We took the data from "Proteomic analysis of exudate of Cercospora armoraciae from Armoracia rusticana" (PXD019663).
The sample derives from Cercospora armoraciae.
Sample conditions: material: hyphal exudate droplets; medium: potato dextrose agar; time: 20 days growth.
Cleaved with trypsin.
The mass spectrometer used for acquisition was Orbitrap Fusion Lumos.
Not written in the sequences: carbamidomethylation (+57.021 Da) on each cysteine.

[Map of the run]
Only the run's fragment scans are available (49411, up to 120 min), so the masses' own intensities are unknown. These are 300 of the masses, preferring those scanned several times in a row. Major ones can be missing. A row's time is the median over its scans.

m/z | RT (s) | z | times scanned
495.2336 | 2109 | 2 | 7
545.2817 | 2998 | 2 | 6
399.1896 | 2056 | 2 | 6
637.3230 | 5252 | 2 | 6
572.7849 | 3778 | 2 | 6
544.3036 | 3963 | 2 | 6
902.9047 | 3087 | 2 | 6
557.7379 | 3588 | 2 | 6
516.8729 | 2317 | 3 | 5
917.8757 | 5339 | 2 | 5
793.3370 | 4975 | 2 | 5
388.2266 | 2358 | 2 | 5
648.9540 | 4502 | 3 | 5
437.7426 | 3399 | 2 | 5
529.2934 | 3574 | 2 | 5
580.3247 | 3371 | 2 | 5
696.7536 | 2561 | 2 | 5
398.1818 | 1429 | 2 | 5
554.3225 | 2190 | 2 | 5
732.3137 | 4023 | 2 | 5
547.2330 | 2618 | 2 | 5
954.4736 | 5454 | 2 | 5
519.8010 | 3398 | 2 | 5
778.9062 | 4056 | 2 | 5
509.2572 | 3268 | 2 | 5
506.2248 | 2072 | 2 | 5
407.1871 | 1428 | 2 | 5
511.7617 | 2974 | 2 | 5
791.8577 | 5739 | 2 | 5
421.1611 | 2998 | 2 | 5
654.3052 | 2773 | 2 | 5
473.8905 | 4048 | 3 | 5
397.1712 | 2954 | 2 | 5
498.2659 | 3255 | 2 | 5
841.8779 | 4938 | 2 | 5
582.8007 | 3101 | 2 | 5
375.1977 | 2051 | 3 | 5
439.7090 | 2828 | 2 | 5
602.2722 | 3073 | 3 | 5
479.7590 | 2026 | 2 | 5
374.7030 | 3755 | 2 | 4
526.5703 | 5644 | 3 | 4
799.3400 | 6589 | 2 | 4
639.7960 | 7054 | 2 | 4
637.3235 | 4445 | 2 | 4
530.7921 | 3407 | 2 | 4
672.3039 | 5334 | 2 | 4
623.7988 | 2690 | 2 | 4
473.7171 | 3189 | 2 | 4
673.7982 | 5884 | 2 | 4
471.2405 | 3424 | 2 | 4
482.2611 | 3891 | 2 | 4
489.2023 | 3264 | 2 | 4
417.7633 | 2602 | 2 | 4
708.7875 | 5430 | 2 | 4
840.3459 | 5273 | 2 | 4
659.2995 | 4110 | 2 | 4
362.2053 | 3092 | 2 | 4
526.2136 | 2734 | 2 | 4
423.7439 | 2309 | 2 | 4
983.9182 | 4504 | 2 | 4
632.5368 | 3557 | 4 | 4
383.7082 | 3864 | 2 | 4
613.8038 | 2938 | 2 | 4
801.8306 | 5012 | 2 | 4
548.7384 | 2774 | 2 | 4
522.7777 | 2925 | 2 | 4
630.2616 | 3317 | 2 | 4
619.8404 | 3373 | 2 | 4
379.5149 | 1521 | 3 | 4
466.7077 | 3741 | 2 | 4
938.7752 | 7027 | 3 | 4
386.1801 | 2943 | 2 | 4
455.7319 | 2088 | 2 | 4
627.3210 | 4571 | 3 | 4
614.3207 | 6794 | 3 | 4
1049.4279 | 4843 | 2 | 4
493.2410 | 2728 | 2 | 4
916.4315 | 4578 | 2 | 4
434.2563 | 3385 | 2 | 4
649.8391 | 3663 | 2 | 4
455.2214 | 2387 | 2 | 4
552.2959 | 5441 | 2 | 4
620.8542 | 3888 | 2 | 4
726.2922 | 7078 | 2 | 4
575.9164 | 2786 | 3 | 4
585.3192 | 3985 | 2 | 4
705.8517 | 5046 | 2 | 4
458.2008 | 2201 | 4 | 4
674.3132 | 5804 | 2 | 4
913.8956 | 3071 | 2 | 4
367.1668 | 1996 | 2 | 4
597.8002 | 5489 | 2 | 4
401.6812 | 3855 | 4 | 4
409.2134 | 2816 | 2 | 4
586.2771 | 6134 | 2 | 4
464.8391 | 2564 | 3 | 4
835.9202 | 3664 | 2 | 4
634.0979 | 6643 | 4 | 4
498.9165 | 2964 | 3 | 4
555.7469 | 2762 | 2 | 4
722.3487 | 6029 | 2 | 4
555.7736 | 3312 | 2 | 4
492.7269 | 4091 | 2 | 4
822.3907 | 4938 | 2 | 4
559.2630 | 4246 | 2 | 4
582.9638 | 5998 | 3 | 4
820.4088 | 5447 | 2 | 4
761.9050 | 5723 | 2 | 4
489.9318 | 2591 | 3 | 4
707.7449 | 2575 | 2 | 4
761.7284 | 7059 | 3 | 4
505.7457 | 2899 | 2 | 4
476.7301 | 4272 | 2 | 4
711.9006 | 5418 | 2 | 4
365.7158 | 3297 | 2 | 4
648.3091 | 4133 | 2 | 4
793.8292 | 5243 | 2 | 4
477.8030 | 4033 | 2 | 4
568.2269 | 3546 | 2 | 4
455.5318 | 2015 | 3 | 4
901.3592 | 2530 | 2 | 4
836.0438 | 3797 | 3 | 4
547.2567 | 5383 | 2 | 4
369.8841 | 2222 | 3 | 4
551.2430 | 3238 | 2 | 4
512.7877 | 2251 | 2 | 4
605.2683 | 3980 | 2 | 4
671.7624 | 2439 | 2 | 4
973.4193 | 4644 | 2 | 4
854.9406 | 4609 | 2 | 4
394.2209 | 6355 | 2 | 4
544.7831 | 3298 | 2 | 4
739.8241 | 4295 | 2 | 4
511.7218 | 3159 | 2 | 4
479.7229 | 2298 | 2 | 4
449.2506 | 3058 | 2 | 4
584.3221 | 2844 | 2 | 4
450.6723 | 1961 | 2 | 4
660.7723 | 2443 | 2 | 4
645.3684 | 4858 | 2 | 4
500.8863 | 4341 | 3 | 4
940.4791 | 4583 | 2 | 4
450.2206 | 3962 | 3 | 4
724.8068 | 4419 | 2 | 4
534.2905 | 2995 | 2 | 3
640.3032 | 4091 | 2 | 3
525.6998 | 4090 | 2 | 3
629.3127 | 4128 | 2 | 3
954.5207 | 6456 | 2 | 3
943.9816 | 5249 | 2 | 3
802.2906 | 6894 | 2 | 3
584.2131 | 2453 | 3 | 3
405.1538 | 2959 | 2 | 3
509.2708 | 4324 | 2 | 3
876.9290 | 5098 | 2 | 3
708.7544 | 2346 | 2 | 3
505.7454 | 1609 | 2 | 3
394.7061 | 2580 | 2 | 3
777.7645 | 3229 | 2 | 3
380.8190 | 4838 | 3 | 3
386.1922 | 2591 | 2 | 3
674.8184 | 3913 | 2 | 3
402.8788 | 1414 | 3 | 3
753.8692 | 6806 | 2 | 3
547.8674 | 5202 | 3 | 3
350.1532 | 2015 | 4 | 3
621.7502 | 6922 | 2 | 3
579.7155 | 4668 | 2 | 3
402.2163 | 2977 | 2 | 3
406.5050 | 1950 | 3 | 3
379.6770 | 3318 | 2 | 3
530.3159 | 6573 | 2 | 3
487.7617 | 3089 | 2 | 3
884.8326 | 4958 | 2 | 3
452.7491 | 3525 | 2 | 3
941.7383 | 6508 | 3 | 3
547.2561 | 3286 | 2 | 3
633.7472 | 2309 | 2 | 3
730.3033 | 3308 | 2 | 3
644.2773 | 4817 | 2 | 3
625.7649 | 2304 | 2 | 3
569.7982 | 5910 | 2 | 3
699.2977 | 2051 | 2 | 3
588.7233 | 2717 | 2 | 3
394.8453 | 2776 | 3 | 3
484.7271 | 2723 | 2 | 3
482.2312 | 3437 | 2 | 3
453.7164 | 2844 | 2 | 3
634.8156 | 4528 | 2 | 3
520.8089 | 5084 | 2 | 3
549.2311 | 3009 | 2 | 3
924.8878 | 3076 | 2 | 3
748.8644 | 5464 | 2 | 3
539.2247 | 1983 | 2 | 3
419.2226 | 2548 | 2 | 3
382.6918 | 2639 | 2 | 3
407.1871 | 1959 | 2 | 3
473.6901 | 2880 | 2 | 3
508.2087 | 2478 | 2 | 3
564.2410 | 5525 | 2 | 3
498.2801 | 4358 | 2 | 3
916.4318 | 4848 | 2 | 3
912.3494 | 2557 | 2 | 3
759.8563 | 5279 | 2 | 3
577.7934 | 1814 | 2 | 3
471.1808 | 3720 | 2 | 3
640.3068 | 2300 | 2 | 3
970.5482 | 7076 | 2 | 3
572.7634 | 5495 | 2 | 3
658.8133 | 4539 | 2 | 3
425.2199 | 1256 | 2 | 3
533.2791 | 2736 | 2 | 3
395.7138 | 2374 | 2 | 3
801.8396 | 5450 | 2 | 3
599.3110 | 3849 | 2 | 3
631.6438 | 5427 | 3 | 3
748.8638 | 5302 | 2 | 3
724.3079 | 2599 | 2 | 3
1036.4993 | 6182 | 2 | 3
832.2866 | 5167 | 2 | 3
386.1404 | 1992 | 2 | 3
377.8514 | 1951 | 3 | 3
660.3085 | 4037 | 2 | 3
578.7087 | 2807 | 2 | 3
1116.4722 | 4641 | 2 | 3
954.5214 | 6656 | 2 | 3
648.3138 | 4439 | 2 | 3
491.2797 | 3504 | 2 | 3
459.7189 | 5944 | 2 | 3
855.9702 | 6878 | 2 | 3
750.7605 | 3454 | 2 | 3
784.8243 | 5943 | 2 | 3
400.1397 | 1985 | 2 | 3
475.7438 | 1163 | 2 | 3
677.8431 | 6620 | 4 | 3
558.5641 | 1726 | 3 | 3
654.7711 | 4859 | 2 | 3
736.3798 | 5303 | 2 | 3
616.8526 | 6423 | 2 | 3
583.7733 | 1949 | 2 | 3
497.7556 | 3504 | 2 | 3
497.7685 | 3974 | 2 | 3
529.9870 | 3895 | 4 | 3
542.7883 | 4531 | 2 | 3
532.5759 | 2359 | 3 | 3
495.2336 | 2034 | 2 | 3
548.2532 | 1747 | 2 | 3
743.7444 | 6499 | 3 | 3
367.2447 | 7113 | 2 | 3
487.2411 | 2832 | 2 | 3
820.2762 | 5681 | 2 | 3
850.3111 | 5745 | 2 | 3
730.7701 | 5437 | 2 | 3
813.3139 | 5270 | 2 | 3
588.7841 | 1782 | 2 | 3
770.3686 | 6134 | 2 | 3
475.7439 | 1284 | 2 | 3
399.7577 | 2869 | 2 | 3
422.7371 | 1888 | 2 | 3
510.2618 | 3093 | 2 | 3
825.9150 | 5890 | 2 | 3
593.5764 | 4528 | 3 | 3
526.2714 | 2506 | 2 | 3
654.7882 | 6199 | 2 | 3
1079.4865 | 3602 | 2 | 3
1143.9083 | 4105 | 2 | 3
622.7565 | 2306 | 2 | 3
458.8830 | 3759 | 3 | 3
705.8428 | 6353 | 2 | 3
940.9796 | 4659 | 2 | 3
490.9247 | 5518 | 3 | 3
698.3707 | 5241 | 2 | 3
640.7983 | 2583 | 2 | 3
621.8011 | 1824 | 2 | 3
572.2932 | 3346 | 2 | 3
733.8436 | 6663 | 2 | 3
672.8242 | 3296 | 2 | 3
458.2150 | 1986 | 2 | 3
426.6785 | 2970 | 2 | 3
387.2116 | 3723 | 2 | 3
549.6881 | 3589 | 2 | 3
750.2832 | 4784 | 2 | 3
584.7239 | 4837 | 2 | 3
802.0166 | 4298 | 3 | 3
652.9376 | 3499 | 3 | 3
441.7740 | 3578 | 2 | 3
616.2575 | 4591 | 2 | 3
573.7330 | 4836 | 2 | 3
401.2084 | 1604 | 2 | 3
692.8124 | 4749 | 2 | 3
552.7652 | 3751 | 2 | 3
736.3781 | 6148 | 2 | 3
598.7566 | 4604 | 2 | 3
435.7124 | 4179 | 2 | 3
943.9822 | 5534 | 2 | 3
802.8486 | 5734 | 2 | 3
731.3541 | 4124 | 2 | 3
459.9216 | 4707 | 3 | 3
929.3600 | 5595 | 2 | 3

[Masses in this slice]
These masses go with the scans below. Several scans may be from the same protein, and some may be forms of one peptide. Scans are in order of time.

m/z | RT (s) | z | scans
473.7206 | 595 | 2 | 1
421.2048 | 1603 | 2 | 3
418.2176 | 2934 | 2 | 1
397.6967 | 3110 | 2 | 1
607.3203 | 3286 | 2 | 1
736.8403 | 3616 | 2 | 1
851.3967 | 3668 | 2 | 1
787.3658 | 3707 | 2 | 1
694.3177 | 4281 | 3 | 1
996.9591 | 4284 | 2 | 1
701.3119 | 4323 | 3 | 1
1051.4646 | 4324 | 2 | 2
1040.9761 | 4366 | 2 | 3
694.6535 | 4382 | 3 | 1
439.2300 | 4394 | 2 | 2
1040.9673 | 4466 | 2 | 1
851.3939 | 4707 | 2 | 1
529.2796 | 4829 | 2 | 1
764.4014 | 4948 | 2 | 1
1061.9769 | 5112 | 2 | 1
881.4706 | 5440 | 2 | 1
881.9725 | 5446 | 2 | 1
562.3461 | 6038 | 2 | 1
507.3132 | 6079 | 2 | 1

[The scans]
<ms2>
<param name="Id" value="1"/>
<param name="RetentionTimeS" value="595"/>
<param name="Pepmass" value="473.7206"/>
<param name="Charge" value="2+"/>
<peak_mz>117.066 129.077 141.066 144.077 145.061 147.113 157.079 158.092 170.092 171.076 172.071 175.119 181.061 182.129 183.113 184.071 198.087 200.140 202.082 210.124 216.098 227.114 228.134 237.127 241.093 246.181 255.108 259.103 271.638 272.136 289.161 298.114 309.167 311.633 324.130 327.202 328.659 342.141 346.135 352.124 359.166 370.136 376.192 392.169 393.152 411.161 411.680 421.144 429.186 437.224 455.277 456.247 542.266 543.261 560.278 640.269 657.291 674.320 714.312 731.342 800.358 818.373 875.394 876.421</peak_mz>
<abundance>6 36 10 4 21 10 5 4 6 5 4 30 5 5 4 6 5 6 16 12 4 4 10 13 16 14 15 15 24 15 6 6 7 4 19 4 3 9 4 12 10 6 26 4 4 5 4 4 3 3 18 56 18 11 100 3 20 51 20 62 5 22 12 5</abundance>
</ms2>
Annotated peaks:
* 175.119 = y1 +R
* 289.161 = y2 +N
* 376.192 = y3 +S
* 560.278 = y5 +SP
* 674.320 = y6 +N
* 731.342 = y7 +G
* 818.373 = y8 +S
* 875.394 = y9 +G
* 216.098 = b3 +AGS
* 158.092 = y1-NH3
* 272.136 = y2-NH3
* 359.166 = y3-NH3
* 542.266 = y5-H2O
* 271.638 = y5-H2O²⁺
* 657.291 = y6-NH3
* 328.659 = y6-H2O²⁺
* 714.312 = y7-NH3
* 800.358 = y8-H2O
* 198.087 = b3-H2O
* 255.108 = b4-H2O
* 370.136 = b5-NH3
* 640.269 = b8-H2O
* 117.066 = int(GS-CO)
* 144.077 = int(GN-CO)
* 145.061 = int(GS)
* 172.071 = int(GN)
* 184.071 = int(NS-H2O)
* 202.082 = int(NS)
* 241.093 = int(SGN-H2O)
* 259.103 = int(SGN)
* 346.135 = int(SGNS)
Putative peptide: AGSGNSPSNR (0.99)
Protein: Ecp2 effector protein-like domain-containing protein (CKM354_001128400, A0A9P3CWS1, Cercospora kikuchii)

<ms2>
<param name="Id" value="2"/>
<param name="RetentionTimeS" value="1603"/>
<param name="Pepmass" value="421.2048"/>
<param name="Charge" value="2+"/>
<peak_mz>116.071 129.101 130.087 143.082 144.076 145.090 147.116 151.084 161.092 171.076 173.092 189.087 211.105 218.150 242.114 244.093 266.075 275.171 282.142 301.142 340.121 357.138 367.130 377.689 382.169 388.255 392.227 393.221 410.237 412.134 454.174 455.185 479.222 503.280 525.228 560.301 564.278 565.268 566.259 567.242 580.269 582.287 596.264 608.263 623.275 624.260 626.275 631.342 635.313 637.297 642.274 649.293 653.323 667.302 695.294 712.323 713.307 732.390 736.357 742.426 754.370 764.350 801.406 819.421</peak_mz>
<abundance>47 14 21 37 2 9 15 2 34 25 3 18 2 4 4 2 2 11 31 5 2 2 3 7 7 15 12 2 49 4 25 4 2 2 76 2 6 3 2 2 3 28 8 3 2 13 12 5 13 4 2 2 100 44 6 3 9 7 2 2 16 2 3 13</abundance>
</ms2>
Annotated peaks:
* 218.150 = y2 +AK
* 275.171 = y3 +G
* 388.255 = y4 +L
* 582.287 = y6 +GD(na)
* 653.323 = y7 +A
* 754.370 = y8 +T
* 377.689 = y8²⁺
* 189.087 = b2 +ST
* 567.242 = b6
* 624.260 = b7 +G
* 695.294 = b8 +A
* 129.101 = y1-H2O
* 130.087 = y1-NH3
* 564.278 = y6-H2O
* 635.313 = y7-H2O
* 736.357 = y8-H2O
* 171.076 = b2-H2O
* 242.114 = b3-H2O
* 161.092 = a2
* 596.264 = a7
* 667.302 = a8
* 173.092 = int(TA)
* 266.075 = int(AGD(na))
Putative peptide: STAGDLGAK plus a sodium ion in place of a proton (+21.982 Da), site not determined (0.90)
Protein: Ecp2 effector protein-like domain-containing protein (CKM354_001128400, A0A9P3CWS1, Cercospora kikuchii)

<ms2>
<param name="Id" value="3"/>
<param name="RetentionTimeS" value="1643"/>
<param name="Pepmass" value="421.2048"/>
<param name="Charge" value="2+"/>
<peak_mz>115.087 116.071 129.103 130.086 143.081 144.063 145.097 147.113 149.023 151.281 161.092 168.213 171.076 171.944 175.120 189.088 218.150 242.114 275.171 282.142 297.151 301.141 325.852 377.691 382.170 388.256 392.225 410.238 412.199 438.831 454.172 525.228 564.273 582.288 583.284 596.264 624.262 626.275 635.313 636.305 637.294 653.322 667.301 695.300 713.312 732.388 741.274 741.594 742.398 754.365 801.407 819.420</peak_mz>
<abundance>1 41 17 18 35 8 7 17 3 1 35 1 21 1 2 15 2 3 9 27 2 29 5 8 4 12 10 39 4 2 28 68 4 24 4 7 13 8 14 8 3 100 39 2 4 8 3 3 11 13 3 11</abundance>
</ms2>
Same precursor as scan 2. Recurring here: that scan's b8, y2, y3, y4, y6, y7, y8 and y8²⁺.
Annotated peaks:
* 147.113 = y1 +K
* 218.150 = y2 +A
* 275.171 = y3 +G
* 388.256 = y4 +L
* 582.288 = y6 +GD(na)
* 653.322 = y7 +A
* 754.365 = y8 +T
* 377.691 = y8²⁺
* 189.088 = b2 +ST
* 624.262 = b7
* 695.300 = b8 +A
* 129.103 = y1-H2O
* 130.086 = y1-NH3
* 564.273 = y6-H2O
* 635.313 = y7-H2O
* 636.305 = y7-NH3
* 171.076 = b2-H2O
* 242.114 = b3-H2O
* 161.092 = a2
* 596.264 = a7
* 667.301 = a8
* 412.199 = p-H2O²⁺
Putative peptide: STAGDLGAK plus a sodium ion in place of a proton (+21.982 Da), site not determined (0.90)
Protein: Ecp2 effector protein-like domain-containing protein (CKM354_001128400, A0A9P3CWS1, Cercospora kikuchii)

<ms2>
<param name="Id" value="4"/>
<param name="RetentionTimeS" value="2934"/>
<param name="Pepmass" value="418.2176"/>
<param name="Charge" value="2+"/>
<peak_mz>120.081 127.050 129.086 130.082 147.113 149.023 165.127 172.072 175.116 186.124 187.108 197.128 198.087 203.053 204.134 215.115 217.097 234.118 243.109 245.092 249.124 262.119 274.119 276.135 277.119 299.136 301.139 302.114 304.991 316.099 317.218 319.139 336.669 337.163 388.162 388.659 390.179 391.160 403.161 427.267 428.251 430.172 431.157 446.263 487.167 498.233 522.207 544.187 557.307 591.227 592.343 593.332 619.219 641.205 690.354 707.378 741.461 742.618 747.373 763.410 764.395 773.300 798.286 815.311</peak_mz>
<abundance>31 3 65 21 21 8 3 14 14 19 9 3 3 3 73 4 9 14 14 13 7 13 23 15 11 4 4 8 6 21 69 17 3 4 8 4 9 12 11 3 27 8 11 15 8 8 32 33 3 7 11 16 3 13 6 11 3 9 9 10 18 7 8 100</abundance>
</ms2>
Annotated peaks:
* 147.113 = y1 +K
* 204.134 = y2 +G
* 317.218 = y3 +L
* 446.263 = y4 +Q(deam)
* 593.332 = y5 +F
* 707.378 = y6 +N
* 764.395 = y7 +G
* 243.109 = b3 +AGN
* 390.179 = b4 +F
* 186.124 = y2-H2O
* 187.108 = y2-NH3
* 428.251 = y4-H2O
* 690.354 = y6-NH3
* 747.373 = y7-NH3
* 215.115 = a3
* 319.139 = int(GNF)
* 391.160 = int(NFQ(deam))
* 120.081 = F immonium
Putative peptide: AGNFQ(deam)LGK (0.95)
Protein: Ecp2 effector protein-like domain-containing protein (CKM354_001128400, A0A9P3CWS1, Cercospora kikuchii)

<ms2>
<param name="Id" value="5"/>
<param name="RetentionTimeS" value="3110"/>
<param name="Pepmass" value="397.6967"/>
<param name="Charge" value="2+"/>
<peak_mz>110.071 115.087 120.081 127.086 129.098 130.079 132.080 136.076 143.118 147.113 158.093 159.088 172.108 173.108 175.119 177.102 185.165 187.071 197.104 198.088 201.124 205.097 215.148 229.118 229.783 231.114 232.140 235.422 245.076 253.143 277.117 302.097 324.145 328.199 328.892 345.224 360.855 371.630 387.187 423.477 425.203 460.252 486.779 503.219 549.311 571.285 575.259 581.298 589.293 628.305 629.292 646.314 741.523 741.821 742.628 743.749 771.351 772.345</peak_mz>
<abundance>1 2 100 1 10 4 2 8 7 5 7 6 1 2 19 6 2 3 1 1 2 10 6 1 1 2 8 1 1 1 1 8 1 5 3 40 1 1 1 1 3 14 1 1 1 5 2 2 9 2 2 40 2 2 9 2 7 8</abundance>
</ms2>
Annotated peaks:
* 175.119 = y1 +R
* 232.140 = y2 +G
* 345.224 = y3 +L
* 460.252 = y4 +D
* 589.293 = y5 +E
* 646.314 = y6 +G
* 205.097 = b2 +FG
* 158.093 = y1-NH3
* 328.199 = y3-NH3
* 571.285 = y5-H2O
* 628.305 = y6-H2O
* 629.292 = y6-NH3
* 177.102 = a2
* 187.071 = int(GE)
* 201.124 = int(DL-CO)
* 229.118 = int(DL)
* 245.076 = int(ED)
* 302.097 = int(GED)
* 120.081 = F immonium
Putative peptide: FGEDLGR selected as M+1 (0.99)
Protein: Cupin type-2 domain-containing protein (CKM354_000384300, A0A9P3CAB2, Cercospora kikuchii)

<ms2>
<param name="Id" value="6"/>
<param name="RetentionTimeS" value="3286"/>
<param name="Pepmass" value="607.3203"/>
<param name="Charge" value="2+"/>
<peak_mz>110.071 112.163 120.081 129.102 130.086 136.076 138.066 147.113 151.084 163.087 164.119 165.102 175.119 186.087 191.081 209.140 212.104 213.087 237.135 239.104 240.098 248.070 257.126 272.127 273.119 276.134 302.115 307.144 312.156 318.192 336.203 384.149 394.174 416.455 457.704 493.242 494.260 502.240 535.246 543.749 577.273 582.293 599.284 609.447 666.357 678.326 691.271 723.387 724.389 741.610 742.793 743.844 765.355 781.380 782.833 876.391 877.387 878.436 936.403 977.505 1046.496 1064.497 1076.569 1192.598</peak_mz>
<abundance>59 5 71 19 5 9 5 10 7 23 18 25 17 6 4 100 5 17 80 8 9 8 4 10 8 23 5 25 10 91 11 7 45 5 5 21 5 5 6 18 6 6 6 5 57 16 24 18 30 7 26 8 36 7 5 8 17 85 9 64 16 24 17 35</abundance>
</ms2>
Annotated peaks:
* 175.119 = y1 +R
* 666.357 = y6
* 781.380 = y7 +D
* 878.436 = y8 +P
* 977.505 = y9 +V
* 1076.569 = y10 +V
* 237.135 = b2 +HV
* 336.203 = b3 +V
* 318.192 = b3-H2O
* 209.140 = a2
* 213.087 = int(PD)
* 312.156 = int(VPD)
* 110.071 = H immonium
* 136.076 = Y immonium
Putative peptide: HVVPDVYTAGR (0.99)
Protein: FAS1 domain-containing protein (CKM354_000287600, A0A9P3FE72, Cercospora kikuchii)

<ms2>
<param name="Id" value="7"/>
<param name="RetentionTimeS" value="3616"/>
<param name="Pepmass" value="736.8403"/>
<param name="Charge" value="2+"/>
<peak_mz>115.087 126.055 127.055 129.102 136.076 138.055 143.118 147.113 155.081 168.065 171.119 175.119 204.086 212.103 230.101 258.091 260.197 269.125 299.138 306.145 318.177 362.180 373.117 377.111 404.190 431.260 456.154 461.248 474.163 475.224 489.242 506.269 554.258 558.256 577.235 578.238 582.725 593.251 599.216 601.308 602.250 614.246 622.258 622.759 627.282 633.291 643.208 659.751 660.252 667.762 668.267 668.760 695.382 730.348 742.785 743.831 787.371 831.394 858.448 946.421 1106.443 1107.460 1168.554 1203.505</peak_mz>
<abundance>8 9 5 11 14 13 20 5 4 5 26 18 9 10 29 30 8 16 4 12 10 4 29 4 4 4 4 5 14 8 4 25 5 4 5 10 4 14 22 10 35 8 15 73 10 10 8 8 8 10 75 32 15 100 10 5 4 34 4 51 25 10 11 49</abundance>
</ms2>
Annotated peaks:
* 175.119 = y1 +R
* 404.190 = y4 +GGD
* 475.224 = y5 +A
* 633.291 = y7 +GT
* 730.348 = y8 +P
* 831.394 = y9 +T
* 946.421 = y10 +D
* 1106.443 = y11 +C
* 1203.505 = y12 +P
* 602.250 = y12²⁺
* 558.256 = y6-H2O
* 593.251 = y12-H2O²⁺
* 143.118 = a2
* 373.117 = int(PCD)
* 377.111 = int(CDT)
* 474.163 = int(PCDT)
Putative peptide: GLVPCDTPGTAGGDR (0.99)
Protein: Ecp2 effector protein-like domain-containing protein (CKM354_001128400, A0A9P3CWS1, Cercospora kikuchii)

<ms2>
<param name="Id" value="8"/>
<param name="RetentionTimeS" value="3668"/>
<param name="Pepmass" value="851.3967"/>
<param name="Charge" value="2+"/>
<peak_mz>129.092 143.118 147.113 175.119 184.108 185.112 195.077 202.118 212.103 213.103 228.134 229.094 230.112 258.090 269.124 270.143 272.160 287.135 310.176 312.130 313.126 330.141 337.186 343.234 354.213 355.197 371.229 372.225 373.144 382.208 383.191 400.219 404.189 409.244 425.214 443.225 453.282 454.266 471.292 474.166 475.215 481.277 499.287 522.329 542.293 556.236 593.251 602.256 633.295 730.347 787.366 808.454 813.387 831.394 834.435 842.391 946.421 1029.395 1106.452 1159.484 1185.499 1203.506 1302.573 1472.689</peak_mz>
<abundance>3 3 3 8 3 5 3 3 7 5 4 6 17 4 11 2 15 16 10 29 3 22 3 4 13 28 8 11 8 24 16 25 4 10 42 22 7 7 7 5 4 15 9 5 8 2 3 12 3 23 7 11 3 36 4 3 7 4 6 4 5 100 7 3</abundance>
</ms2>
Against scan 7, this peptide measures about 229.11 Da heavier. Shared peaks include that scan's y4, y7, y8, y9, y10, y11, y12 and y12²⁺.
Annotated peaks:
* 175.119 = y1 +R
* 404.189 = y4 +GGD
* 633.295 = y7 +GTA
* 730.347 = y8 +P
* 831.394 = y9 +T
* 946.421 = y10 +D
* 1106.452 = y11 +C
* 1203.506 = y12 +P
* 602.256 = y12²⁺
* 1302.573 = y13 +V
* 1472.689 = y15 +GL
* 787.366 = y16²⁺ +T
* 230.112 = b2 +QT
* 287.135 = b3 +G
* 400.219 = b4 +L
* 499.287 = b5 +V
* 330.141 = y3-NH3
* 813.387 = y9-H2O
* 1185.499 = y12-H2O
* 593.251 = y12-H2O²⁺
* 212.103 = b2-H2O
* 269.124 = b3-H2O
* 382.208 = b4-H2O
* 383.191 = b4-NH3
* 481.277 = b5-H2O
* 202.118 = a2
* 372.225 = a4
* 471.292 = a5
* 842.391 = p-H2O²⁺
* 258.090 = int(PC)
* 272.160 = int(TGL)
* 371.229 = int(TGLV)
* 474.166 = int(PCDT)
Putative peptide: QTGLVPCDTPGTAGGDR (0.99)
Protein: Ecp2 effector protein-like domain-containing protein (CKM354_001128400, A0A9P3CWS1, Cercospora kikuchii)

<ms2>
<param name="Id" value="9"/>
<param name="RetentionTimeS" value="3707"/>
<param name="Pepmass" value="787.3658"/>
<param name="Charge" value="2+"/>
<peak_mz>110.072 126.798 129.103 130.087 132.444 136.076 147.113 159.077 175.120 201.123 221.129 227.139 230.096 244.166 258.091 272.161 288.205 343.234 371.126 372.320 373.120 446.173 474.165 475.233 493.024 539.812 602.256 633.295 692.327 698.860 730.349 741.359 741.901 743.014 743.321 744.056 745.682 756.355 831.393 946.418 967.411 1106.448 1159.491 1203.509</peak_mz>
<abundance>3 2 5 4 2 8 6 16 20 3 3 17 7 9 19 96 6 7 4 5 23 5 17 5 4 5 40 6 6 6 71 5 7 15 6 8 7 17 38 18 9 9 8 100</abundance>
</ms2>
Compared with scan 7, this peptide measures about 101.05 Da heavier. The peaks in common include scan 7's y5, y7, y8, y9, y10, y11, y12 and y12²⁺.
Annotated peaks:
* 175.120 = y1 +R
* 475.233 = y5
* 633.295 = y7 +GT
* 730.349 = y8 +P
* 831.393 = y9 +T
* 946.418 = y10 +D
* 1106.448 = y11 +C
* 1203.509 = y12 +P
* 602.256 = y12²⁺
* 159.077 = b2 +TG
* 272.161 = b3 +L
* 244.166 = a3
* 230.096 = int(PC-CO)
* 258.091 = int(PC)
* 373.120 = int(PCD)
* 474.165 = int(PCDT)
Putative peptide: TGLVPCDTPGTAGGDR (0.99)
Protein: Ecp2 effector protein-like domain-containing protein (CKM354_001128400, A0A9P3CWS1, Cercospora kikuchii)

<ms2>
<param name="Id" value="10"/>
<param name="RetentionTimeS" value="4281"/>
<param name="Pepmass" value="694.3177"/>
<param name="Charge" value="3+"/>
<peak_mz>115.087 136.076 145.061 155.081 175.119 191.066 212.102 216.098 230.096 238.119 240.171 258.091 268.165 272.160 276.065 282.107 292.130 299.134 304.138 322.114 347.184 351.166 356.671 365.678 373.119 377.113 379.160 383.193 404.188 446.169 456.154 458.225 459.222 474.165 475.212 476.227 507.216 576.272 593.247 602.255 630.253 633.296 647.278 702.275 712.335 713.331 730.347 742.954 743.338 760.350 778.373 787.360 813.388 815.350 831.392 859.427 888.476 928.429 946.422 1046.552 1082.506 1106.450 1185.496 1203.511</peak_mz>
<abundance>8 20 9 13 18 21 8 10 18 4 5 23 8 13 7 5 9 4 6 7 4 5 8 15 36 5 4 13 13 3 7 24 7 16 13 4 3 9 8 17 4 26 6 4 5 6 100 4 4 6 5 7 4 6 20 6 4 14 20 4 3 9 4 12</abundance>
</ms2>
Annotated peaks:
* 175.119 = y1 +R
* 404.188 = y4 +GGD
* 238.119 = y5²⁺ +A
* 576.272 = y6 +T
* 633.296 = y7 +G
* 730.347 = y8 +P
* 365.678 = y8²⁺
* 831.392 = y9 +T
* 946.422 = y10 +D
* 1106.450 = y11 +C
* 1203.511 = y12 +P
* 602.255 = y12²⁺
* 787.360 = y16²⁺
* 145.061 = b2 +SG
* 216.098 = b3 +A
* 379.160 = b4 +Y
* 507.216 = b5 +Q
* 778.373 = b8 +TGL
* 712.335 = y8-H2O
* 356.671 = y8-H2O²⁺
* 813.388 = y9-H2O
* 1185.496 = y12-H2O
* 593.247 = y12-H2O²⁺
* 647.278 = b7-H2O
* 859.427 = b9-H2O
* 351.166 = a4
* 155.081 = int(PG)
* 230.096 = int(PC-CO)
* 258.091 = int(PC)
* 272.160 = int(TGL)
* 276.065 = int(CD)
* 292.130 = int(YQ)
* 373.119 = int(PCD)
* 377.113 = int(CDT)
* 474.165 = int(PCDT)
* 136.076 = Y immonium
Putative peptide: SGAYQTGLVPCDTPGTAGGDR selected as M+1 (0.99)
Protein: Ecp2 effector protein-like domain-containing protein (CKM354_001128400, A0A9P3CWS1, Cercospora kikuchii)

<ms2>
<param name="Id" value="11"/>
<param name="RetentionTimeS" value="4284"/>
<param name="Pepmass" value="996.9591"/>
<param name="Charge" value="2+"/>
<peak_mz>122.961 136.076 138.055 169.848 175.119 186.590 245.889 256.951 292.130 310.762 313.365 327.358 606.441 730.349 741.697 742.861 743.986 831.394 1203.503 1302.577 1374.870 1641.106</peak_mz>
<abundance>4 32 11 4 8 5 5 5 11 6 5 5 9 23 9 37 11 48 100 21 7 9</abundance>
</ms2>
Against scan 8, the neutral mass is about 291.12 Da heavier. Shared peaks include that scan's y1, y8, y9, y12 and y13.
Annotated peaks:
* 175.119 = y1 +R
* 730.349 = y8
* 831.394 = y9 +T
* 1203.503 = y12 +PCD
* 1302.577 = y13 +V
* 292.130 = b3 +GAY
* 136.076 = Y immonium
Putative peptide: GAYQTGLVPCDTPGTAGGDR (0.90)
Protein: Ecp2 effector protein-like domain-containing protein (CKM354_001128400, A0A9P3CWS1, Cercospora kikuchii)

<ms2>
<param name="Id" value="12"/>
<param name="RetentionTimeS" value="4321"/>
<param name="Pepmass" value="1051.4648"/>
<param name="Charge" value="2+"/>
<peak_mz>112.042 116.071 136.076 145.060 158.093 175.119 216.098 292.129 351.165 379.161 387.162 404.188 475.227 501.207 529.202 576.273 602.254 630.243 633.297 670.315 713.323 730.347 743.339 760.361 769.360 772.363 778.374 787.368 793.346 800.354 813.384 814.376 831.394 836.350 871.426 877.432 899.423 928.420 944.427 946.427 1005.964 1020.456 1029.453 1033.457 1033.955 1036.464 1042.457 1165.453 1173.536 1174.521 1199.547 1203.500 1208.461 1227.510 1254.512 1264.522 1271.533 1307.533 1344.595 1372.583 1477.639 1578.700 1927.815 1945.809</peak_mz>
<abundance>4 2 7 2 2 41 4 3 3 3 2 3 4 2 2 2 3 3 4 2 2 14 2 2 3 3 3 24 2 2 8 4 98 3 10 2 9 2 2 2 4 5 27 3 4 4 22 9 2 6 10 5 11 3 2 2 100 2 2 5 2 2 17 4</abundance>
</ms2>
Annotated peaks: no assignments
Putative peptide: no confident match

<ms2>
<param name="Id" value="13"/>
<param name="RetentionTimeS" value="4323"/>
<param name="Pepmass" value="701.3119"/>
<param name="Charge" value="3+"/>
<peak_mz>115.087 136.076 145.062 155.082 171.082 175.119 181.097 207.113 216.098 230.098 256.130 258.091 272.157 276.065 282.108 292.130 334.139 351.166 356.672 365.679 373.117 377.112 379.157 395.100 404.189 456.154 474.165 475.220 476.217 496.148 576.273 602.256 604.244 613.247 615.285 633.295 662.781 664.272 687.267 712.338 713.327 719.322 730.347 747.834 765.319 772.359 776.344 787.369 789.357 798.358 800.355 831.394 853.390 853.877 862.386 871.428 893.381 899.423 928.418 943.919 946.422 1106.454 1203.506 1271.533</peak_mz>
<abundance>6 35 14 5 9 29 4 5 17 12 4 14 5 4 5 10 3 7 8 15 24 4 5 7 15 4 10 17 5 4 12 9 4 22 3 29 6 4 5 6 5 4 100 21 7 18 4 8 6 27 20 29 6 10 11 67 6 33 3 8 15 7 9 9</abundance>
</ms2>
Annotated peaks: no assignments
Putative peptide: unidentified

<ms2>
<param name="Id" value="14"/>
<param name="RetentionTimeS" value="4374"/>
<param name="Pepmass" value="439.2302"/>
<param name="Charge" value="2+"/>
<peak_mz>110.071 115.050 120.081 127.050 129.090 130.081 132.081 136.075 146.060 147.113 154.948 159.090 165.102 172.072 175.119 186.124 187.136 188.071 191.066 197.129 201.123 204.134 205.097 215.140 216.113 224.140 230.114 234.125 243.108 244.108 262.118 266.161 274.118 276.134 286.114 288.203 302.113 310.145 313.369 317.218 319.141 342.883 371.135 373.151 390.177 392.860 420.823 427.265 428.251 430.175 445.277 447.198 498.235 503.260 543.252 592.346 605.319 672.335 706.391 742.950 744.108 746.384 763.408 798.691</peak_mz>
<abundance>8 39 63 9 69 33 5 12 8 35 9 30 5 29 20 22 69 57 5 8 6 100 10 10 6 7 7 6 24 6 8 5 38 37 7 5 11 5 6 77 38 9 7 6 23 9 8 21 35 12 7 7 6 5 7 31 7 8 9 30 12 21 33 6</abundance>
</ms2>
Compared with scan 4, this peptide measures about 42.03 Da heavier. Shared peaks include scan 4's y1, y2 and y3.
Annotated peaks:
* 147.113 = y1 +K
* 204.134 = y2 +G
* 317.218 = y3 +L
* 445.277 = y4 +Q
* 592.346 = y5 +F
* 706.391 = y6 +N
* 763.408 = y7 +G
* 115.050 = b1 +(carb)-A
* 172.072 = b2 +G
* 286.114 = b3 +N
* 186.124 = y2-H2O
* 427.265 = y4-H2O
* 428.251 = y4-NH3
* 746.384 = y7-NH3
* 319.141 = int(GNF)
* 390.177 = int(NFQ)
* 447.198 = int(GNFQ)
* 503.260 = int(NFQL)
* 120.081 = F immonium
Putative peptide: (carb)-AGNFQLGK (0.90)
Protein: Ecp2 effector protein-like domain-containing protein (CKM354_001128400, A0A9P3CWS1, Cercospora kikuchii)

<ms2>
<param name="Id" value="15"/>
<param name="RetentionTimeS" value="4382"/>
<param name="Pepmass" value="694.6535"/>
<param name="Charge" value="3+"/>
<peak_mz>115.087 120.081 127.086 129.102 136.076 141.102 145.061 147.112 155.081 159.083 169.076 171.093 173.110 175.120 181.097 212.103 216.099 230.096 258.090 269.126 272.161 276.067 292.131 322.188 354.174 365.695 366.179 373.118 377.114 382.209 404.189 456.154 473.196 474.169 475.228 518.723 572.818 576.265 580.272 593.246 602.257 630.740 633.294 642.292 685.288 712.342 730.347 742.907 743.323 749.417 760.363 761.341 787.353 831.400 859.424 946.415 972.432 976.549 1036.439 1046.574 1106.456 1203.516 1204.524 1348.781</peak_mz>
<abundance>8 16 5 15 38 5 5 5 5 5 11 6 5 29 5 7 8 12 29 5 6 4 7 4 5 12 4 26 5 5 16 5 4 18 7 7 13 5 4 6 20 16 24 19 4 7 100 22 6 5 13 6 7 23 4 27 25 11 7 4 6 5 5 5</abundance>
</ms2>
Annotated peaks:
* 175.120 = y1 +R
* 404.189 = y4 +GGD
* 475.228 = y5 +A
* 576.265 = y6 +T
* 633.294 = y7 +G
* 730.347 = y8 +P
* 831.400 = y9 +T
* 946.415 = y10 +D
* 1106.456 = y11 +C
* 1203.516 = y12 +P
* 602.257 = y12²⁺
* 787.353 = y16²⁺
* 145.061 = b2 +SG
* 216.099 = b3 +A
* 712.342 = y8-H2O
* 593.246 = y12-H2O²⁺
* 760.363 = b8-H2O
* 761.341 = b8-NH3
* 859.424 = b9-H2O
* 127.086 = int(PG-CO)
* 155.081 = int(PG)
* 230.096 = int(PC-CO)
* 258.090 = int(PC)
* 272.161 = int(TGL)
* 276.067 = int(CD)
* 292.131 = int(YQ)
* 373.118 = int(PCD)
* 377.114 = int(CDT)
* 474.169 = int(PCDT)
* 136.076 = Y immonium
* 1204.524 = y12 13C
Putative peptide: SGAYQTGLVPCDTPGTAGGDR selected as M+2 (0.99)
Protein: Ecp2 effector protein-like domain-containing protein (CKM354_001128400, A0A9P3CWS1, Cercospora kikuchii)

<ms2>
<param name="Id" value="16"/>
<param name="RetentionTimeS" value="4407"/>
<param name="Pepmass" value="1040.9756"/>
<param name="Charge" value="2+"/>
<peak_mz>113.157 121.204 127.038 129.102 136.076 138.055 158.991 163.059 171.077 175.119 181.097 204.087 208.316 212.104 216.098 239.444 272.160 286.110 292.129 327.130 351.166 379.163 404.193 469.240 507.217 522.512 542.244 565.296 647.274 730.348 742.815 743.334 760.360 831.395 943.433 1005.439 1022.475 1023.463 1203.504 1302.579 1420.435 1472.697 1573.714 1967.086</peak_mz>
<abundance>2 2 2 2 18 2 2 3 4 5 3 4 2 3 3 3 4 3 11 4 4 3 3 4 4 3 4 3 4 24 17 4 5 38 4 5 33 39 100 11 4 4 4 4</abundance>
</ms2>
Annotated peaks:
* 175.119 = y1 +R
* 404.193 = y4 +GGD
* 730.348 = y8
* 831.395 = y9 +T
* 1203.504 = y12 +PCD
* 1302.579 = y13 +V
* 1472.697 = y15 +GL
* 1573.714 = y16 +T
* 216.098 = b3 +SGA
* 379.163 = b4 +Y
* 507.217 = b5 +Q
* 647.274 = b7-H2O
* 760.360 = b8-H2O
* 351.166 = a4
* 272.160 = int(TGL)
* 292.129 = int(YQ)
* 136.076 = Y immonium
Putative peptide: SGAYQTGLVPCDTPGTAGGDR selected as M+1 (0.99)
Protein: Ecp2 effector protein-like domain-containing protein (CKM354_001128400, A0A9P3CWS1, Cercospora kikuchii)

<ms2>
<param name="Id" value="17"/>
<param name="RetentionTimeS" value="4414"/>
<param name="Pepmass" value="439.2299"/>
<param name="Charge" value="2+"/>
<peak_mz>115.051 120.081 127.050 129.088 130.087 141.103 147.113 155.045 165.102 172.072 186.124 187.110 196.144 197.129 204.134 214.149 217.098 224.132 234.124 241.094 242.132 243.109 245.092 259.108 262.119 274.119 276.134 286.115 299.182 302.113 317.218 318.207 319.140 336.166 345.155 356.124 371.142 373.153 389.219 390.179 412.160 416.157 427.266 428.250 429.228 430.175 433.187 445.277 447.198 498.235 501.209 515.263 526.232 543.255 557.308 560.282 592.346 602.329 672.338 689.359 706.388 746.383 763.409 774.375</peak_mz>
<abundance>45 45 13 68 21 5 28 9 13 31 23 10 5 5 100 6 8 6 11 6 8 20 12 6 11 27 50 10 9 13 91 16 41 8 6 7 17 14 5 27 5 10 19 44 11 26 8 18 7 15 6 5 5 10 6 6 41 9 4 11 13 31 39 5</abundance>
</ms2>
The same precursor as scan 14. Shared peaks include scan 14's b3, y1, y2, y3, y4, y5, y6 and y7.
Annotated peaks:
* 147.113 = y1 +K
* 204.134 = y2 +G
* 317.218 = y3 +L
* 445.277 = y4 +Q
* 592.346 = y5 +F
* 706.388 = y6 +N
* 763.409 = y7 +G
* 115.051 = b1 +(carb)-A
* 172.072 = b2 +G
* 286.115 = b3 +N
* 433.187 = b4 +F
* 130.087 = y1-NH3
* 186.124 = y2-H2O
* 187.110 = y2-NH3
* 427.266 = y4-H2O
* 428.250 = y4-NH3
* 689.359 = y6-NH3
* 746.383 = y7-NH3
* 416.157 = b4-NH3
* 234.124 = int(NF-CO)
* 262.119 = int(NF)
* 276.134 = int(FQ)
* 319.140 = int(GNF)
* 389.219 = int(FQL)
* 390.179 = int(NFQ)
* 447.198 = int(GNFQ)
* 120.081 = F immonium
Putative peptide: (carb)-AGNFQLGK (0.90)
Protein: Ecp2 effector protein-like domain-containing protein (CKM354_001128400, A0A9P3CWS1, Cercospora kikuchii)

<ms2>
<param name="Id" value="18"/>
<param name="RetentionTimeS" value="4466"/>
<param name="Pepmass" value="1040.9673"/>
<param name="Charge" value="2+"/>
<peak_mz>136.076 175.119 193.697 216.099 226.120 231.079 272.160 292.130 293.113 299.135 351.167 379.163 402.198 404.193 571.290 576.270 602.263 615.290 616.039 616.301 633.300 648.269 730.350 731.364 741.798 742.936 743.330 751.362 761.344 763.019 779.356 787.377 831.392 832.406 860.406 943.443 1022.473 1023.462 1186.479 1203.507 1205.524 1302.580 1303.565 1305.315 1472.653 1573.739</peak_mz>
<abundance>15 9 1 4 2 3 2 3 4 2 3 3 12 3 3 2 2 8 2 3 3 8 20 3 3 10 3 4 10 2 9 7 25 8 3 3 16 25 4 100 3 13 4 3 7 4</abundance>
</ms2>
Relative to scan 11, the neutral mass is about 88.02 Da heavier. The peaks in common include that scan's y1, y8, y9, y12 and y13.
Annotated peaks:
* 175.119 = y1 +R
* 404.193 = y4 +GGD
* 576.270 = y6 +TA
* 633.300 = y7 +G
* 730.350 = y8 +P
* 831.392 = y9 +T
* 1203.507 = y12 +PCD
* 602.263 = y12²⁺
* 1302.580 = y13 +V
* 1472.653 = y15 +GL
* 1573.739 = y16 +T
* 787.377 = y16²⁺
* 216.099 = b3 +SGA
* 379.163 = b4 +Y
* 779.356 = b8
* 615.290 = y7-H2O
* 1186.479 = y12-NH3
* 648.269 = b7-H2O
* 761.344 = b8-H2O
* 860.406 = b9-H2O
* 351.167 = a4
* 751.362 = a8
* 272.160 = int(TGL)
* 292.130 = int(GAY)
* 293.113 = int(YQ(deam))
* 136.076 = Y immonium
Putative peptide: SGAYQ(deam)TGLVPCDTPGTAGGDR (0.90)
Protein: Ecp2 effector protein-like domain-containing protein (CKM354_001128400, A0A9P3CWS1, Cercospora kikuchii)

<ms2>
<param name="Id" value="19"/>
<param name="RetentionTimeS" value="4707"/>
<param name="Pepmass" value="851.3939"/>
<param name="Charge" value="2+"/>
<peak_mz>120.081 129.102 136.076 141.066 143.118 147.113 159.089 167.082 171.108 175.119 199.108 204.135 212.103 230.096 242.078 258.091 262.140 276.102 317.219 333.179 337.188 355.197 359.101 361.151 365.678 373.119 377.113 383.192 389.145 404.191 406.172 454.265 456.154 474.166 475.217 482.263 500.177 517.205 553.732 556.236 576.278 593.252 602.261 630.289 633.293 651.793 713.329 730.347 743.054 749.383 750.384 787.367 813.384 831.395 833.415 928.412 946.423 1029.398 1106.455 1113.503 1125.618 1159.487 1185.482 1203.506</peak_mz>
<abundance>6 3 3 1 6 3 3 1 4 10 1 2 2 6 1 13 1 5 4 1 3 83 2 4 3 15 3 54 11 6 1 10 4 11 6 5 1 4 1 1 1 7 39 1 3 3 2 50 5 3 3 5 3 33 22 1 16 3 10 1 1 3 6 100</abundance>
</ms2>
Same precursor as scan 8, but 17 min later. Recurring here: that scan's y7, y8, y9, y10, y11, y12, y12²⁺ and y16²⁺.
Annotated peaks:
* 175.119 = y1 +R
* 404.191 = y4 +GGD
* 576.278 = y6 +TA
* 633.293 = y7 +G
* 730.347 = y8 +P
* 365.678 = y8²⁺
* 831.395 = y9 +T
* 946.423 = y10 +D
* 1106.455 = y11 +C
* 553.732 = y11²⁺
* 1203.506 = y12 +P
* 602.261 = y12²⁺
* 651.793 = y13²⁺ +V
* 787.367 = y16²⁺ +TGL
* 713.329 = y8-NH3
* 813.384 = y9-H2O
* 928.412 = y10-H2O
* 1185.482 = y12-H2O
* 593.252 = y12-H2O²⁺
* 212.103 = b2-H2O
* 383.192 = b4-NH3
* 482.263 = b5-NH3
* 199.108 = int(TP)
* 230.096 = int(PC-CO)
* 258.091 = int(PC)
* 359.101 = int(CDT-H2O)
* 373.119 = int(PCD)
* 377.113 = int(CDT)
* 474.166 = int(PCDT)
Putative peptide: QTGLVPCDTPGTAGGDR (0.99)
Protein: Ecp2 effector protein-like domain-containing protein (CKM354_001128400, A0A9P3CWS1, Cercospora kikuchii)

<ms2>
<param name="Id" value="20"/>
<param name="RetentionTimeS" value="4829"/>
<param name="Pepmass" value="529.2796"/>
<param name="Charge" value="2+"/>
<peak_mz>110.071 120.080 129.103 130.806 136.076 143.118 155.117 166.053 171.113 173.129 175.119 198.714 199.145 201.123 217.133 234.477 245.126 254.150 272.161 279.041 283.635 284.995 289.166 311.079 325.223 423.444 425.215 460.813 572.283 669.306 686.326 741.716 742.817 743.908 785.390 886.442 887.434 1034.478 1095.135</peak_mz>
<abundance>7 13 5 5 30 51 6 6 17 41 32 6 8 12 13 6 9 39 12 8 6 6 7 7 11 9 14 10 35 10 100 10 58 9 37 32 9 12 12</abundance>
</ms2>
Annotated peaks:
* 175.119 = y1 +R
* 425.215 = y3 +YS
* 572.283 = y4 +F
* 686.326 = y5 +N
* 785.390 = y6 +V
* 886.442 = y7 +T
* 171.113 = b2 +GL
* 272.161 = b3 +T
* 245.126 = y2-NH3
* 669.306 = y5-NH3
* 254.150 = b3-H2O
* 143.118 = a2
* 173.129 = int(TV-CO)
* 201.123 = int(TV)
* 120.080 = F immonium
* 136.076 = Y immonium
Putative peptide: GLTVNFYSR selected as M+1 (0.99)
Protein: FAS1 domain-containing protein (CKM354_000287600, A0A9P3FE72, Cercospora kikuchii)

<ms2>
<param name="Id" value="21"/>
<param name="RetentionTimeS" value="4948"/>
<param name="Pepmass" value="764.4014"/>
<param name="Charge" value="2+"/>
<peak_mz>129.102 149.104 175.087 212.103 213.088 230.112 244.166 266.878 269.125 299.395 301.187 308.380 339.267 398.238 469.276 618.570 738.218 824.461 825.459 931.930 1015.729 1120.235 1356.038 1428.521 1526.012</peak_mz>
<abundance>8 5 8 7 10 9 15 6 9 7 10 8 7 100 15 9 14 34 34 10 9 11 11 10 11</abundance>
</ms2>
Annotated peaks:
* 244.166 = y2 +PK
* 301.187 = y3 +G
* 398.238 = y4 +P
* 469.276 = y5 +A
* 230.112 = b2 +QT
* 129.102 = y1-H2O
* 212.103 = b2-H2O
* 213.088 = b2-NH3
* 269.125 = b3-H2O
Putative peptide: QTGWTIGNLSAPGPK selected as M+1 (0.90)
Protein: Ecp2 effector protein-like domain-containing protein (CKM354_001128400, A0A9P3CWS1, Cercospora kikuchii)

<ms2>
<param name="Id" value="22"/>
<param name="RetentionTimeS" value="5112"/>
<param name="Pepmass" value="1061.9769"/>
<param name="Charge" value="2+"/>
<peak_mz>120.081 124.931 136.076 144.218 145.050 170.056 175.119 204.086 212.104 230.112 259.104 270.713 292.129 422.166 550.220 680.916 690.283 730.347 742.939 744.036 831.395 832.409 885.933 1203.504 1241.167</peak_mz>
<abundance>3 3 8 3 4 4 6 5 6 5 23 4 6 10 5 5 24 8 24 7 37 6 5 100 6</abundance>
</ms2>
Annotated peaks:
* 175.119 = y1 +R
* 730.347 = y8
* 831.395 = y9 +T
* 1203.504 = y12 +PCD
* 259.104 = b3 +(carb)-SGA
* 422.166 = b4 +Y
* 550.220 = b5 +Q
* 170.056 = b2-H2O
* 690.283 = b7-H2O
* 212.104 = int(QT-H2O)
* 230.112 = int(QT)
* 292.129 = int(YQ)
* 136.076 = Y immonium
Putative peptide: (carb)-SGAYQTGLVPCDTPGTAGGDR (0.40)
Protein: Ecp2 effector protein-like domain-containing protein (CKM354_001128400, A0A9P3CWS1, Cercospora kikuchii), if the peptide is right

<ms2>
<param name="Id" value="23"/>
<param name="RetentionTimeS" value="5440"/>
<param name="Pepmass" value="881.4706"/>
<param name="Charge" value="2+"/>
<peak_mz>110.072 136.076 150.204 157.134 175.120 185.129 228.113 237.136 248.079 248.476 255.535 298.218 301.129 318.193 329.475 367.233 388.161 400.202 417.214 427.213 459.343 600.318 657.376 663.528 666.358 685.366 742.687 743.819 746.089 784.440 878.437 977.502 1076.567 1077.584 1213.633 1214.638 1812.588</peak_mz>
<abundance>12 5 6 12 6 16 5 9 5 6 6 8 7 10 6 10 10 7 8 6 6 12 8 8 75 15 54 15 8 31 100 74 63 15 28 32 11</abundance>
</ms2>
Annotated peaks:
* 175.120 = y1 +R
* 666.358 = y6
* 878.437 = y8 +PD
* 977.502 = y9 +V
* 1076.567 = y10 +V
* 1213.633 = y11 +H
* 185.129 = b2 +AI
* 298.218 = b3 +L
* 685.366 = b6 +SYH
* 784.440 = b7 +V
* 367.233 = b4-H2O
* 1077.584 = b10-H2O
* 157.134 = a2
* 657.376 = a6
* 237.136 = int(HV)
* 301.129 = int(YH)
* 388.161 = int(SYH)
* 110.072 = H immonium
* 136.076 = Y immonium
* 1214.638 = y11 13C
Putative peptide: AILSYHVVPDVYTAGR selected as M+1 (0.99)
Protein: FAS1 domain-containing protein (CKM354_000287600, A0A9P3FE72, Cercospora kikuchii)

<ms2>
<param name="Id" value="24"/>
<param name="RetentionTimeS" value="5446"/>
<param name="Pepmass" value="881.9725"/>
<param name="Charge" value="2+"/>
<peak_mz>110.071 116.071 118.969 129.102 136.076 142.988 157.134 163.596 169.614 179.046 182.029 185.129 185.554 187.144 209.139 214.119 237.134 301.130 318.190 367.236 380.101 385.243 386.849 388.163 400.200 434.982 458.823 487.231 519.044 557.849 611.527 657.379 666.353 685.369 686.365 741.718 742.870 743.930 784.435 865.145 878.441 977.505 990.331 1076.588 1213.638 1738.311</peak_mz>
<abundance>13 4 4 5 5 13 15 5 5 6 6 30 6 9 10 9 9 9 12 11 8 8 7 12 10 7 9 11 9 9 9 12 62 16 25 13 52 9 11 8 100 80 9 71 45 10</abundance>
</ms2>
Annotated peaks:
* 666.353 = y6
* 878.441 = y8 +PD
* 977.505 = y9 +V
* 1076.588 = y10 +V
* 1213.638 = y11 +H
* 185.129 = b2 +AI
* 385.243 = b4 +LS
* 685.369 = b6 +YH
* 784.435 = b7 +V
* 367.236 = b4-H2O
* 157.134 = a2
* 209.139 = int(HV-CO)
* 237.134 = int(HV)
* 301.130 = int(YH)
* 388.163 = int(SYH)
* 400.200 = int(YHV)
* 487.231 = int(SYHV)
* 110.071 = H immonium
* 136.076 = Y immonium
Putative peptide: AILSYHVVPDVYTAGR selected as M+2 (0.90)
Protein: FAS1 domain-containing protein (CKM354_000287600, A0A9P3FE72, Cercospora kikuchii)

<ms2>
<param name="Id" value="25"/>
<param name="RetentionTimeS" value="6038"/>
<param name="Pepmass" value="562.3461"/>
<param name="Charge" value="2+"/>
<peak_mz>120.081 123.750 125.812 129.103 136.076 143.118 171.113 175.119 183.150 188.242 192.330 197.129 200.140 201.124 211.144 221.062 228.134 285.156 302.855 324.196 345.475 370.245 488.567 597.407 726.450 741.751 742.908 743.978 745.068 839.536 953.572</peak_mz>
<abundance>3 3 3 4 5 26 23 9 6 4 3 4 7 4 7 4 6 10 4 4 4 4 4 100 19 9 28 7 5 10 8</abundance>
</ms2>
Annotated peaks:
* 175.119 = y1 +R
* 597.407 = y5
* 726.450 = y6 +E
* 839.536 = y7 +L
* 953.572 = y8 +N
* 171.113 = b2 +GL
* 285.156 = b3 +N
* 370.245 = y3-NH3
* 143.118 = a2
* 183.150 = int(PI-CO)
* 200.140 = int(LN-CO)
* 211.144 = int(PI)
* 228.134 = int(LN)
Putative peptide: GLNLEPILVR (0.99)
Protein: Uncharacterized protein (CKM354_001074900, A0A9P3CN92, Cercospora kikuchii)

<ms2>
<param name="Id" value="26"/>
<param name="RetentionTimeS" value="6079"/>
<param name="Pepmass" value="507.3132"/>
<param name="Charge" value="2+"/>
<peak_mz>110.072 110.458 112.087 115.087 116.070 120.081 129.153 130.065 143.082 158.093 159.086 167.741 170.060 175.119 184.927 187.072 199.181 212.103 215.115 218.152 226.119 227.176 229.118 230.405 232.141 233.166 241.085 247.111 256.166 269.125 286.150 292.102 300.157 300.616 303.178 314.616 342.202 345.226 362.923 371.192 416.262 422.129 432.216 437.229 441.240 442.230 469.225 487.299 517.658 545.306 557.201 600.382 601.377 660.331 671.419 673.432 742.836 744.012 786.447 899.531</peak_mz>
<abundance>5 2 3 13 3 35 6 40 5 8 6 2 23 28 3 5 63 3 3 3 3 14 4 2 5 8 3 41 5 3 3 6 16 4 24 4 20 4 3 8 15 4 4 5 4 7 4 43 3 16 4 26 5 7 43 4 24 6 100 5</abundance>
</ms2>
Annotated peaks:
* 175.119 = y1 +R
* 232.141 = y2 +G
* 345.226 = y3 +L
* 416.262 = y4 +A
* 487.299 = y5 +A
* 600.382 = y6 +L
* 671.419 = y7 +A
* 786.447 = y8 +D
* 899.531 = y9 +I
* 227.176 = b2 +LI
* 342.202 = b3 +D
* 158.093 = y1-NH3
* 215.115 = y2-NH3
* 199.181 = a2
* 115.087 = int(AA-CO)
* 143.082 = int(AA)
* 187.072 = int(DA)
* 229.118 = int(ID)
* 256.166 = int(ALA)
* 300.157 = int(IDA)
* 371.192 = int(DALA)
* 112.087 = R-NH3 immonium
Putative peptide: LIDALAALGR selected as M+1 (0.99)
Protein: Uncharacterized protein (CKM354_001074900, A0A9P3CN92, Cercospora kikuchii)

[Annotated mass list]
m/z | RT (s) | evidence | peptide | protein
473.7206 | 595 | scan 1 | AGSGNSPSNR | Ecp2 effector protein-like domain-containing protein (A0A9P3CWS1)
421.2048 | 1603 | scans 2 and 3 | STAGDLGAK and a sodium ion in place of a proton (+21.982 Da), position not fixed by the fragments | Ecp2 effector protein-like domain-containing protein (A0A9P3CWS1)
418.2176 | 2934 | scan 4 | AGNFQ(deam)LGK | Ecp2 effector protein-like domain-containing protein (A0A9P3CWS1)
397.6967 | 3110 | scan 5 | FGEDLGR selected as M+1 | Cupin type-2 domain-containing protein (A0A9P3CAB2)
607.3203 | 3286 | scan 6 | HVVPDVYTAGR | FAS1 domain-containing protein (A0A9P3FE72)
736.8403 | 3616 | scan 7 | GLVPCDTPGTAGGDR | Ecp2 effector protein-like domain-containing protein (A0A9P3CWS1)
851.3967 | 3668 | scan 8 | QTGLVPCDTPGTAGGDR | Ecp2 effector protein-like domain-containing protein (A0A9P3CWS1)
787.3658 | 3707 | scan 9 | TGLVPCDTPGTAGGDR | Ecp2 effector protein-like domain-containing protein (A0A9P3CWS1)
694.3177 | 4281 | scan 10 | SGAYQTGLVPCDTPGTAGGDR selected as M+1 | Ecp2 effector protein-like domain-containing protein (A0A9P3CWS1)
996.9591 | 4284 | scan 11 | GAYQTGLVPCDTPGTAGGDR | Ecp2 effector protein-like domain-containing protein (A0A9P3CWS1)
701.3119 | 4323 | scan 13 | not assigned | -
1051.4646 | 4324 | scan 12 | not assigned | -
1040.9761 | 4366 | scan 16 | SGAYQTGLVPCDTPGTAGGDR selected as M+1 | Ecp2 effector protein-like domain-containing protein (A0A9P3CWS1)
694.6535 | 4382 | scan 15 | SGAYQTGLVPCDTPGTAGGDR selected as M+2 | Ecp2 effector protein-like domain-containing protein (A0A9P3CWS1)
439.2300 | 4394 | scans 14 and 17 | (carb)-AGNFQLGK | Ecp2 effector protein-like domain-containing protein (A0A9P3CWS1)
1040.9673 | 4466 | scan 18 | SGAYQ(deam)TGLVPCDTPGTAGGDR | Ecp2 effector protein-like domain-containing protein (A0A9P3CWS1)
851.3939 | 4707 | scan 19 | QTGLVPCDTPGTAGGDR | Ecp2 effector protein-like domain-containing protein (A0A9P3CWS1)
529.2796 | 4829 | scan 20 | GLTVNFYSR selected as M+1 | FAS1 domain-containing protein (A0A9P3FE72)
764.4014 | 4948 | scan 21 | QTGWTIGNLSAPGPK selected as M+1 | Ecp2 effector protein-like domain-containing protein (A0A9P3CWS1)
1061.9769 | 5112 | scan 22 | (carb)-SGAYQTGLVPCDTPGTAGGDR (only a guess) | Ecp2 effector protein-like domain-containing protein (A0A9P3CWS1), if the peptide is right
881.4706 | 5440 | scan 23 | AILSYHVVPDVYTAGR selected as M+1 | FAS1 domain-containing protein (A0A9P3FE72)
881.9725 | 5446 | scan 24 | AILSYHVVPDVYTAGR selected as M+2 | FAS1 domain-containing protein (A0A9P3FE72)
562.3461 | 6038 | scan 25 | GLNLEPILVR | Uncharacterized protein (A0A9P3CN92)
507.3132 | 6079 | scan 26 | LIDALAALGR selected as M+1 | Uncharacterized protein (A0A9P3CN92)

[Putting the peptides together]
- Scans 1, 2, 3, 4, 7, 8, 9, 10, 11, 14, 15, 16, 17, 18, 19 and 21: 9 peptides of Ecp2 effector protein-like domain-containing protein (CKM354_001128400, A0A9P3CWS1, Cercospora kikuchii). These scans cover residues 31-40, 100-107, 116-145 and 148-162 of its 164 residues. Scan 22 may belong here too.
- Scans 6, 20, 23 and 24: 3 peptides of FAS1 domain-containing protein (CKM354_000287600, A0A9P3FE72, Cercospora kikuchii). These scans cover residues 202-217 and 250-258 of its 478 residues.
- Scans 25 and 26: 2 peptides of Uncharacterized protein (CKM354_001074900, A0A9P3CN92, Cercospora kikuchii). These scans cover residues 430-449 of its 467 residues.